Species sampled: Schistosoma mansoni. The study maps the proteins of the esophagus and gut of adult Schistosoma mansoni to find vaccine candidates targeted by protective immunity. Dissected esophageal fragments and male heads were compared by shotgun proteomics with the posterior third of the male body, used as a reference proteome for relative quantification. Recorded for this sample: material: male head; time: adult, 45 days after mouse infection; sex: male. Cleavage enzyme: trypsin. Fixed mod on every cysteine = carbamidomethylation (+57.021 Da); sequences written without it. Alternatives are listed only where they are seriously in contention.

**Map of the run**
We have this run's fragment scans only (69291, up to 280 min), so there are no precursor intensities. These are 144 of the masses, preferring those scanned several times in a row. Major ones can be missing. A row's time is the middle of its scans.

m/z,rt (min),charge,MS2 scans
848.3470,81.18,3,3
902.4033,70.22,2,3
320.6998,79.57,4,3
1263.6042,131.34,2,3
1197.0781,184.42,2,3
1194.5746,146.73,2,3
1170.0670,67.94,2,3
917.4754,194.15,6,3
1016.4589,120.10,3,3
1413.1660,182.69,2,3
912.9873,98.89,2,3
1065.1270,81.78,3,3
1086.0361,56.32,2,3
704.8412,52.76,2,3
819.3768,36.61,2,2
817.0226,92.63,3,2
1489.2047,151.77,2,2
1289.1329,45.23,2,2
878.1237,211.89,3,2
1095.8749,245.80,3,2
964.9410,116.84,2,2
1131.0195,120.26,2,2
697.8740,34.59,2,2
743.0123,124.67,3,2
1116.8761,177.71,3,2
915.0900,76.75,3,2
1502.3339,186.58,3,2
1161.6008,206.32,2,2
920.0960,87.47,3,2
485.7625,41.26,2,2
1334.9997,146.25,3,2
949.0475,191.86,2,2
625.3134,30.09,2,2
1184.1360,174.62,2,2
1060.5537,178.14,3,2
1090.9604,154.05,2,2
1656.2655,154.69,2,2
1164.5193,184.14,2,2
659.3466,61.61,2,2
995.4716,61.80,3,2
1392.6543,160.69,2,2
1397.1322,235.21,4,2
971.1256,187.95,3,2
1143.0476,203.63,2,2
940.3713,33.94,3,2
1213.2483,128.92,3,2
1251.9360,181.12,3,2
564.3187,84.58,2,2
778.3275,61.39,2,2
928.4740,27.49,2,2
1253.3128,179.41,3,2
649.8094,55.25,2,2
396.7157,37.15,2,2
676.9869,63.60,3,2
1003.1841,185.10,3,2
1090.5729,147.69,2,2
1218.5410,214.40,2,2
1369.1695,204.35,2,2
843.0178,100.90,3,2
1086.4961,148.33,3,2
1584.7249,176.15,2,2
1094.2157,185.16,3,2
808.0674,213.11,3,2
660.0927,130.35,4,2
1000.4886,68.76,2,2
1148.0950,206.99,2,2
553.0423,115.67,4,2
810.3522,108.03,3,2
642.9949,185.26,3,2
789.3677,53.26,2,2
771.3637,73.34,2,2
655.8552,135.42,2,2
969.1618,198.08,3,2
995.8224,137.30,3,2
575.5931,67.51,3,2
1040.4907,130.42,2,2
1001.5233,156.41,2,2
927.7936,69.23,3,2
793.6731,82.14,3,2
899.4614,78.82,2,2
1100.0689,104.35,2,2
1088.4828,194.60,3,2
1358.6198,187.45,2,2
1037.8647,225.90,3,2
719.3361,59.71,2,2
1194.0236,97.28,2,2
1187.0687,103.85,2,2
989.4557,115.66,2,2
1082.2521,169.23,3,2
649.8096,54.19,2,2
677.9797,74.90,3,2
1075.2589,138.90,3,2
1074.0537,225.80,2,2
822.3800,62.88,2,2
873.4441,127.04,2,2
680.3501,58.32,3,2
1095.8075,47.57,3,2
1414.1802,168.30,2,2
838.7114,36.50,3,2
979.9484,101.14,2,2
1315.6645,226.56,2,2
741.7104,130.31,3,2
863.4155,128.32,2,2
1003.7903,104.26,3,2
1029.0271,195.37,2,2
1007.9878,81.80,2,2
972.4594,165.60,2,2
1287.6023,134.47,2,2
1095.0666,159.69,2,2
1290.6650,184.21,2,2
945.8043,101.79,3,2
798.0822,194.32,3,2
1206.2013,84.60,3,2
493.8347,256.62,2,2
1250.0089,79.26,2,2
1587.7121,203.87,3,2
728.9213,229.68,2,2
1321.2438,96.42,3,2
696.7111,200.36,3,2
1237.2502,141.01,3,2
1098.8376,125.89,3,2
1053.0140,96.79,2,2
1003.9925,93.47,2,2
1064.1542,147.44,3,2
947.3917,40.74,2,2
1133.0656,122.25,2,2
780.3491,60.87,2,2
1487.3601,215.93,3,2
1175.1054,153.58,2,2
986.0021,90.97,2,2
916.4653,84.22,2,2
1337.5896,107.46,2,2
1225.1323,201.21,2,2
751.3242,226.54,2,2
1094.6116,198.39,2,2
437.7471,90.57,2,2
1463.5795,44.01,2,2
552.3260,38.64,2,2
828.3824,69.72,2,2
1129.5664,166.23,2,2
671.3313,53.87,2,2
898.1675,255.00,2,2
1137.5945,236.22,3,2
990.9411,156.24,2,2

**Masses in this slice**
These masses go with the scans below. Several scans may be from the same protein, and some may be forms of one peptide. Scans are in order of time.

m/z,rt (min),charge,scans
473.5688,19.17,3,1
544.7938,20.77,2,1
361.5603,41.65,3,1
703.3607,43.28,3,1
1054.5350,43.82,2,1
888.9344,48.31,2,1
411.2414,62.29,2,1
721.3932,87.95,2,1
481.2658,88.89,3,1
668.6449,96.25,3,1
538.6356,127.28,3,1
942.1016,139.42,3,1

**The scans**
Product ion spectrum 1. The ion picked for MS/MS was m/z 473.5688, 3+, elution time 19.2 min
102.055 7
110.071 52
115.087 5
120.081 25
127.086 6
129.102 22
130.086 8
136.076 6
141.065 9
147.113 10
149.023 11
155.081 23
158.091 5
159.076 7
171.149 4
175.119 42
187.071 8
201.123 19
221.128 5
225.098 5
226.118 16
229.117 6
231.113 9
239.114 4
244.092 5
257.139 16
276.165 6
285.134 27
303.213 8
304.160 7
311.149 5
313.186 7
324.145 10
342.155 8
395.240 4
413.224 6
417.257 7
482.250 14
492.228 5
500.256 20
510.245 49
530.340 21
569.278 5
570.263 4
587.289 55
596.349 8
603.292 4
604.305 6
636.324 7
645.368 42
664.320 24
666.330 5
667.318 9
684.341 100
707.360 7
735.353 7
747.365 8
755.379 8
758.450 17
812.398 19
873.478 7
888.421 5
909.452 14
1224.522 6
Assignment: HFGPAPGAPSSHTR 0.99
From: 60S ribosomal protein L18, putative (G4LUU2)
Fragment annotation: 110.071 (Imm-H); 120.081 (Imm-F); 127.086 (internal-GP-CO); 155.081 (internal-GP); 158.091 (y1-NH3+); 175.119 (y1+); 225.098 (internal-SH); 226.118 (internal-GPA); 239.114 (internal-HT); 257.139 (a2+); 276.165 (y2+); 285.134 (b2+); 324.145 (b3-H2O+); 342.155 (b3+); 413.224 (y3+); 482.250 (y4-H2O+); 500.256 (y4+); 510.245 (b5+); 569.278 (y5-H2O+); 570.263 (y5-NH3+); 587.289 (y5+); 636.324 (a7+); 664.320 (b7+); 666.330 (y6-H2O+); 667.318 (y6-NH3+); 684.341 (y6+); 707.360 (a8+); 735.353 (b8+); 755.379 (y7+); 812.398 (y8+); 909.452 (y9+)

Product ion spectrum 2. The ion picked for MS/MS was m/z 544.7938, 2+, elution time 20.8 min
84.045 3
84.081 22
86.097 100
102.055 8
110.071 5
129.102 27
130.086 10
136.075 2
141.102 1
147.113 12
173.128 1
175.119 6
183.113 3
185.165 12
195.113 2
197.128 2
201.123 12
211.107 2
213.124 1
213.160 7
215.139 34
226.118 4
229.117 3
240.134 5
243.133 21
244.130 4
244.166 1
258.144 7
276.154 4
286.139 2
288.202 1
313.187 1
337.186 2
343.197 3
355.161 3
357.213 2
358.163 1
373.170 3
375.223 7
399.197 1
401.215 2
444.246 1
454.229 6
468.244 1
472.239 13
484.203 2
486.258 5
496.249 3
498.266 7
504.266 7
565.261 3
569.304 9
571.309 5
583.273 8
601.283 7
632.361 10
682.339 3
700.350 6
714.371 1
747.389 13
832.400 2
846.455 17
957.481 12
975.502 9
Assignment: IEVDKEVEK 0.99
From: Pyruvate dehydrogenase E1 component subunit alpha (G4VT40)
Fragment annotation: 84.045 (Imm-E-H2O); 84.081 (Imm-K-NH3); 86.097 (Imm-L/I); 102.055 (Imm-E); 129.102 (y1-H2O+); 130.086 (y1-NH3+); 147.113 (y1+); 201.123 (internal-EV-CO); 211.107 (internal-EV-H2O); 215.139 (a2+); 229.117 (internal-EV); 243.133 (b2+); 244.130 (internal-DK); 258.144 (y2-H2O+); 276.154 (y2+); 343.197 (internal-VDK); 355.161 (internal-DKE-H2O); 357.213 (y3-H2O+); 358.163 (internal-EVE); 373.170 (internal-DKE); 375.223 (y3+); 472.239 (internal-EVDK); 486.258 (y4-H2O+); 504.266 (y4+); 632.361 (y5+); 714.371 (b6+); 747.389 (y6+); 846.455 (y7+); 957.481 (y8-H2O+); 975.502 (y8+)

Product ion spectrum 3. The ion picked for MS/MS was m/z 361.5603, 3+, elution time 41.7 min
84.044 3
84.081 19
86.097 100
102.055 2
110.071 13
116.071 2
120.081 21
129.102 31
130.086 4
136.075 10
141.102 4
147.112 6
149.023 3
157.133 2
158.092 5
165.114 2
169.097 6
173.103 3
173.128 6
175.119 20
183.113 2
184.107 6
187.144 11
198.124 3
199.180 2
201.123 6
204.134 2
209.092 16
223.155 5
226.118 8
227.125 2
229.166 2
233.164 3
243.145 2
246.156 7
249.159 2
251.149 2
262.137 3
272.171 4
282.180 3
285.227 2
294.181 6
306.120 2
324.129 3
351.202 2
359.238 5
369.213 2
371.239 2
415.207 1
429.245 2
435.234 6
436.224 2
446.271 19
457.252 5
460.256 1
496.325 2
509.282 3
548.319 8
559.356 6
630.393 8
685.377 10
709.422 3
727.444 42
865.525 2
Assignment: INKPALSLAR 0.99
From: 60S ribosomal protein L18, putative (G4LUU2)
Fragment annotation: 84.081 (Imm-K-NH3); 86.097 (Imm-L/I); 141.102 (internal-PA-CO); 158.092 (y1-NH3+); 169.097 (internal-PA); 173.128 (internal-LS-CO); 175.119 (y1+); 183.113 (internal-LS-H2O); 201.123 (internal-LS); 243.145 (internal-NK); 246.156 (y2+); 282.180 (internal-PAL); 359.238 (y3+); 369.213 (internal-PALS); 429.245 (y4-NH3+); 446.271 (y4+); 559.356 (y5+); 630.393 (y6+); 727.444 (y7+)

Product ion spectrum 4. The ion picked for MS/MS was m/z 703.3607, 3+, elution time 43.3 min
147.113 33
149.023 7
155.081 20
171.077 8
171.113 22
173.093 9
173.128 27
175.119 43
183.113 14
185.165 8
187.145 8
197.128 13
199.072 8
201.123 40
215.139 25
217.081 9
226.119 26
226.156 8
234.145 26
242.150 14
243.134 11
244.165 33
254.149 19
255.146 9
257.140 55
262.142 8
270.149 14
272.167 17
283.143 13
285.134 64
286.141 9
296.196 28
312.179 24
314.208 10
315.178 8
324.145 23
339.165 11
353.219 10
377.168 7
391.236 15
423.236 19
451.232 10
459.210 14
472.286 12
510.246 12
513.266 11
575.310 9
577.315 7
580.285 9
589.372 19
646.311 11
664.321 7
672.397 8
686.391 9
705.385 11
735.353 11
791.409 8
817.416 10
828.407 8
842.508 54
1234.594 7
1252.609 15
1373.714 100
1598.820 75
Against scan 1, the neutral mass is about 689.38 Da heavier. The peaks in common include that scan's b2+, b5+, b7+ and b8+. Shifted by that mass: scan 1's y6+ to 1373.714 (y12+ here), y9+ to 1598.820 (y15+ here).
Assignment: HFGPAPGAPSSHTRPYTISK 0.90
From: 60S ribosomal protein L18, putative (G4LUU2)
Fragment annotation: 147.113 (y1+); 226.119 (internal-GPA); 234.145 (y2+); 257.140 (a2+); 285.134 (b2+); 324.145 (b3-H2O+); 510.246 (b5+); 646.311 (b7-H2O+); 664.321 (b7+); 735.353 (b8+); 791.409 (y15-NH3++); 1373.714 (y12+); 1598.820 (y15+)

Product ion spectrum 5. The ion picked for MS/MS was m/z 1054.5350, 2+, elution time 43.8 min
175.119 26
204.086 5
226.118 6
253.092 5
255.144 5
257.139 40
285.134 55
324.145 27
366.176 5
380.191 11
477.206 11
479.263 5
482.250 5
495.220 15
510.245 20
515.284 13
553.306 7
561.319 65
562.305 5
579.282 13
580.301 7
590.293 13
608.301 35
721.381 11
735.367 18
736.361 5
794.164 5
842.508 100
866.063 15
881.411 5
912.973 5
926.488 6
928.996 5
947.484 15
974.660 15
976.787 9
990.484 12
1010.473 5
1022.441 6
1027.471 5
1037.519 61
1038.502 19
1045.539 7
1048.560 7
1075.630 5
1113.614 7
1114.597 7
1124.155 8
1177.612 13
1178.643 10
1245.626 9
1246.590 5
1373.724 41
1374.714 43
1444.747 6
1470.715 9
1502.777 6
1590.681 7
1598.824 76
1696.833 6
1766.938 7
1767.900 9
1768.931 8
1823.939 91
Same neutral mass as scan 4, in a different charge state. Shared peaks include that scan's b2+, b5+, b8+, y12+ and y15+.
Assignment: HFGPAPGAPSSHTRPYTISK 0.90
From: 60S ribosomal protein L18, putative (G4LUU2)
Fragment annotation: 226.118 (internal-GPA); 257.139 (a2+); 285.134 (b2+); 324.145 (b3-H2O+); 482.250 (a5+); 510.245 (b5+); 735.367 (b8+); 881.411 (b17++); 1045.539 (precursor-H2O++); 1373.724 (y12+); 1444.747 (y13+); 1598.824 (y15+); 1766.938 (y17+); 1823.939 (y18+)

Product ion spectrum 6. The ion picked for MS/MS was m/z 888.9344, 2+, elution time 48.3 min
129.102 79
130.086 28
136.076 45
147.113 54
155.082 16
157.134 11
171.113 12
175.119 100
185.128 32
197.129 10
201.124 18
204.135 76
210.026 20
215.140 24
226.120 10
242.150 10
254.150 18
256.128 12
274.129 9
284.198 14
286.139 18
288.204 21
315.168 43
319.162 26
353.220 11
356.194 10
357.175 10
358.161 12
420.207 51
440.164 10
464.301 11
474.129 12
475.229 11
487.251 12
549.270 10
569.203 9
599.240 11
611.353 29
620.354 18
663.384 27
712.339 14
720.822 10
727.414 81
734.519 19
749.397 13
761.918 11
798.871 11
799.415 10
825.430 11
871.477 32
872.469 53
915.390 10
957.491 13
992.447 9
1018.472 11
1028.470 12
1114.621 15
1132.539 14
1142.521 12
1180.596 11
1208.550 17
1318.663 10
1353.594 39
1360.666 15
Assignment: LAVAHQEM(ox)QYGISEGK 0.90
From: guanylate kinase (A0A3Q0KMR2)
Fragment annotation: 129.102 (y1-H2O+); 130.086 (y1-NH3+); 136.076 (Imm-Y); 147.113 (y1+); 157.134 (a2+); 185.128 (b2+); 204.135 (y2+); 242.150 (internal-AVA); 284.198 (b3+); 315.168 (y3-H2O+); 420.207 (y4+); 620.354 (b6+); 749.397 (b7+); 1028.470 (y9+)

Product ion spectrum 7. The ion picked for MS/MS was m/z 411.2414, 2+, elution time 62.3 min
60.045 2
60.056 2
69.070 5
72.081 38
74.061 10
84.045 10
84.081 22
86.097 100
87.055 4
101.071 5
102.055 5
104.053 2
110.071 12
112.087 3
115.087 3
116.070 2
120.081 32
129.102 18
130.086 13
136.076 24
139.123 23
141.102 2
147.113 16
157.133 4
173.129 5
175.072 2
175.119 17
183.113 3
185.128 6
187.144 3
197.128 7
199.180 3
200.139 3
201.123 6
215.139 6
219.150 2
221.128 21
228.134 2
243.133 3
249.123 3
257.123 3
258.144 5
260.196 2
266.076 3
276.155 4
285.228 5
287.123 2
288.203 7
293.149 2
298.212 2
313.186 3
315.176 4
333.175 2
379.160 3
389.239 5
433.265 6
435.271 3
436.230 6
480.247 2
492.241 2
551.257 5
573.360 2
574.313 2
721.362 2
Assignment: TFAILEK 0.98
From: guanylate kinase (A0A3Q0KMR2)
Fragment annotation: 74.061 (a1+); 84.045 (Imm-E-H2O); 84.081 (Imm-K-NH3); 86.097 (Imm-L/I); 102.055 (Imm-E); 120.081 (Imm-F); 129.102 (y1-H2O+); 130.086 (y1-NH3+); 147.113 (y1+); 221.128 (a2+); 249.123 (b2+); 258.144 (y2-H2O+); 276.155 (y2+); 298.212 (internal-AIL); 389.239 (y3+); 573.360 (y5+)

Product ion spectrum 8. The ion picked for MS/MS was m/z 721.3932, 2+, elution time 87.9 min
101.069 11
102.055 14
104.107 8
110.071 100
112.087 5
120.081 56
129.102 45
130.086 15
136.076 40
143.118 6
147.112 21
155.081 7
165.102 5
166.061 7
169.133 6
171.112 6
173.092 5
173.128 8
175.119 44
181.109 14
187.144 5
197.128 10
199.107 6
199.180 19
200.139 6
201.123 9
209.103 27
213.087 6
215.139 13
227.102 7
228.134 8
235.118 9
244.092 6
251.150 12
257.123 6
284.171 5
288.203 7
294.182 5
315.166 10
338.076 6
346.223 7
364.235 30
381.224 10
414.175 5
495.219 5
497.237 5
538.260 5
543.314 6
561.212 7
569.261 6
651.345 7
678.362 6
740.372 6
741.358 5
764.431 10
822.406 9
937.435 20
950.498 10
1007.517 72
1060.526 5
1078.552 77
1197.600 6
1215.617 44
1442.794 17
Assignment: ILHAGGEIITFDR 0.99
From: 60S ribosomal protein L18, putative (G4LUU2)
Fragment annotation: 102.055 (Imm-E); 110.071 (Imm-H); 112.087 (Imm-R-NH3); 120.081 (Imm-F); 175.119 (y1+); 181.109 (internal-HA-CO); 187.144 (internal-IT-CO); 197.128 (internal-IT-H2O); 199.180 (a2+); 209.103 (internal-HA); 215.139 (internal-IT); 244.092 (internal-GGE); 251.150 (internal-LH); 346.223 (b3-H2O+); 364.235 (b3+); 538.260 (y4+); 651.345 (y5+); 678.362 (b7+); 764.431 (y6+); 950.498 (y8+); 1007.517 (y9+); 1060.526 (y10-H2O+); 1078.552 (y10+); 1197.600 (y11-H2O+); 1215.617 (y11+)

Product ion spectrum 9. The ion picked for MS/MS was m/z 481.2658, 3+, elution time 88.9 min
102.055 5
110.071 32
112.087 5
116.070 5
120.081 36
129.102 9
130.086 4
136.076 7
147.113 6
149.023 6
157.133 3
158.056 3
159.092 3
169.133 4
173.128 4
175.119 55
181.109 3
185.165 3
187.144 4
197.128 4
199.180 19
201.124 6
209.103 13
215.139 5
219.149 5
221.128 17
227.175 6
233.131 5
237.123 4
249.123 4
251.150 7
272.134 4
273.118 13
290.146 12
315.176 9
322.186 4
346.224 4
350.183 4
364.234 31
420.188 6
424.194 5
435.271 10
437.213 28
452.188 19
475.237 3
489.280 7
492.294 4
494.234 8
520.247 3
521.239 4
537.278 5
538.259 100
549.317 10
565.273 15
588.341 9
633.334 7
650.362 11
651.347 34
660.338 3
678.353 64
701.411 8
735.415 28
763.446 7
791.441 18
Same neutral mass as scan 8, in a different charge state. Shared peaks include scan 8's b3+, b7+, y1+, y4+ and y5+.
Assignment: ILHAGGEIITFDR 0.99
From: 60S ribosomal protein L18, putative (G4LUU2)
Fragment annotation: 102.055 (Imm-E); 110.071 (Imm-H); 112.087 (Imm-R-NH3); 120.081 (Imm-F); 175.119 (y1+); 181.109 (internal-HA-CO); 187.144 (internal-IT-CO); 197.128 (internal-IT-H2O); 199.180 (a2+); 209.103 (internal-HA); 215.139 (internal-IT); 221.128 (internal-TF-CO); 227.175 (b2+); 249.123 (internal-TF); 251.150 (internal-LH); 272.134 (y2-H2O+); 273.118 (y2-NH3+); 290.146 (y2+); 322.186 (internal-LHA); 346.224 (b3-H2O+); 364.234 (b3+); 420.188 (y3-NH3+); 435.271 (b4+); 437.213 (y3+); 492.294 (b5+); 520.247 (y4-H2O+); 521.239 (y4-NH3+); 538.259 (y4+); 549.317 (b6+); 633.334 (y5-H2O+); 650.362 (a7+); 651.347 (y5+); 678.353 (b7+); 763.446 (a8+); 791.441 (b8+)

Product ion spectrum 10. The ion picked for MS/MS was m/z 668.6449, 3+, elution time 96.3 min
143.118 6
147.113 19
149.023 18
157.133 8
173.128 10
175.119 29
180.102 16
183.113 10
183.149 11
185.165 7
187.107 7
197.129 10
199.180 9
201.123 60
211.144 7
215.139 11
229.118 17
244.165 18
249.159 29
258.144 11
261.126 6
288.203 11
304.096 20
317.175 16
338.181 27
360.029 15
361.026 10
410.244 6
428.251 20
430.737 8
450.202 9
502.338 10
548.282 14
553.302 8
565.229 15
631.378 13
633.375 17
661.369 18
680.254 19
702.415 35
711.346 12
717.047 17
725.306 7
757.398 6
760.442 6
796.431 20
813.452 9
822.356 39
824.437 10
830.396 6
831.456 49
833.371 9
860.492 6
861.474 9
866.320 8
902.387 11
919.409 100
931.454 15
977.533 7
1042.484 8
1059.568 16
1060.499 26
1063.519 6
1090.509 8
Assignment: unidentified

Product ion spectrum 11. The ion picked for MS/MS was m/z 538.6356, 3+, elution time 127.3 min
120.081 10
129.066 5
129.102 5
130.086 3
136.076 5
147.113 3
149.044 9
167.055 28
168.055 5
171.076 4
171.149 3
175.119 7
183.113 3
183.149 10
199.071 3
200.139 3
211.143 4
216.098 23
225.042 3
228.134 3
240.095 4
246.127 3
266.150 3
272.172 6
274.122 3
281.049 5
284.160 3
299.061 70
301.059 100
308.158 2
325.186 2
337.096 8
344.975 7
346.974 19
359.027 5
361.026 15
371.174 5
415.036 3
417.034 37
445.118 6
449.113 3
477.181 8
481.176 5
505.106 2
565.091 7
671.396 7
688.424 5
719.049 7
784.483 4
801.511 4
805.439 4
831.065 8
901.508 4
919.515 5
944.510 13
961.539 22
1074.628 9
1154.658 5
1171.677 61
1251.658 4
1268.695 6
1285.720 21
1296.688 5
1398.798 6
Assignment: TNINPICIFIRPR 0.99
From: guanylate kinase (A0A3Q0KMR2)
Fragment annotation: 120.081 (Imm-F); 175.119 (y1+); 199.071 (b2-NH3+); 216.098 (b2+); 272.172 (y2+); 325.186 (internal-INP); 371.174 (internal-PIC); 671.396 (y5-NH3+); 688.424 (y5+); 784.483 (y6-NH3+); 801.511 (y6+); 944.510 (y7-NH3+); 961.539 (y7+); 1074.628 (y8+); 1154.658 (y9-NH3+); 1171.677 (y9+); 1268.695 (y10-NH3+); 1285.720 (y10+); 1398.798 (y11+)

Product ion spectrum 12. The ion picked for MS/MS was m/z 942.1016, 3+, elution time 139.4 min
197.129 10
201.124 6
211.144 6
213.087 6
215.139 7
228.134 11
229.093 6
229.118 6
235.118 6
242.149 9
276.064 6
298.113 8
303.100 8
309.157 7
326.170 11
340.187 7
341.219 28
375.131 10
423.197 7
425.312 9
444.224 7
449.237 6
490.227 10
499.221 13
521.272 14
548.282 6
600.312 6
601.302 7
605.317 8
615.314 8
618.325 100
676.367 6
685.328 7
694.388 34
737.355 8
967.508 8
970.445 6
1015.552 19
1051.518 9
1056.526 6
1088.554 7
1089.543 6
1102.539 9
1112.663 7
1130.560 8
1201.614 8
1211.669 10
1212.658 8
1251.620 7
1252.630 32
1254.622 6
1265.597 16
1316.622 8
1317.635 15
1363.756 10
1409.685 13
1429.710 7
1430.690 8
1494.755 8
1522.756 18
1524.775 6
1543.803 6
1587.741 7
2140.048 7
Assignment: AMSDSEPPLETM(ox)FGNIYHGIPPNYK 0.55
From: Pyruvate dehydrogenase E1 component subunit alpha (G4VT40), if the peptide is right
Fragment annotation: 309.157 (internal-PPN); 340.187 (internal-PLE); 521.272 (y4+); 601.302 (y5-NH3+); 618.325 (y5+); 1088.554 (y9+); 1102.539 (y19++)

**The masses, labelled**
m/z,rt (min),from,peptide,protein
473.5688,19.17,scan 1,HFGPAPGAPSSHTR,"60S ribosomal protein L18, putative (G4LUU2)"
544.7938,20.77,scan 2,IEVDKEVEK,Pyruvate dehydrogenase E1 component subunit alpha (G4VT40)
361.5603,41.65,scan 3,INKPALSLAR,"60S ribosomal protein L18, putative (G4LUU2)"
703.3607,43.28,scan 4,HFGPAPGAPSSHTRPYTISK,"60S ribosomal protein L18, putative (G4LUU2)"
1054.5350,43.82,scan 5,HFGPAPGAPSSHTRPYTISK,"60S ribosomal protein L18, putative (G4LUU2)"
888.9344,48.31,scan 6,LAVAHQEM(ox)QYGISEGK,guanylate kinase (A0A3Q0KMR2)
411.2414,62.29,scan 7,TFAILEK,guanylate kinase (A0A3Q0KMR2)
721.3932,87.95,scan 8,ILHAGGEIITFDR,"60S ribosomal protein L18, putative (G4LUU2)"
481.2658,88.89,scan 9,ILHAGGEIITFDR,"60S ribosomal protein L18, putative (G4LUU2)"
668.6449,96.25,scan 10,unknown,-
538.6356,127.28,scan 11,TNINPICIFIRPR,guanylate kinase (A0A3Q0KMR2)
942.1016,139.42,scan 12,AMSDSEPPLETM(ox)FGNIYHGIPPNYK (uncertain),"Pyruvate dehydrogenase E1 component subunit alpha (G4VT40), if the peptide is right"

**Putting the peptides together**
- Scans 1, 3, 4, 5, 8 and 9: 4 peptides of 60S ribosomal protein L18, putative (G4LUU2). These scans cover residues 56-65, 113-125 and 151-170 of its 188 residues.
- Scans 6, 7 and 11: 3 peptides of guanylate kinase (A0A3Q0KMR2). These scans cover residues 118-137 and 154-169 of its 196 residues.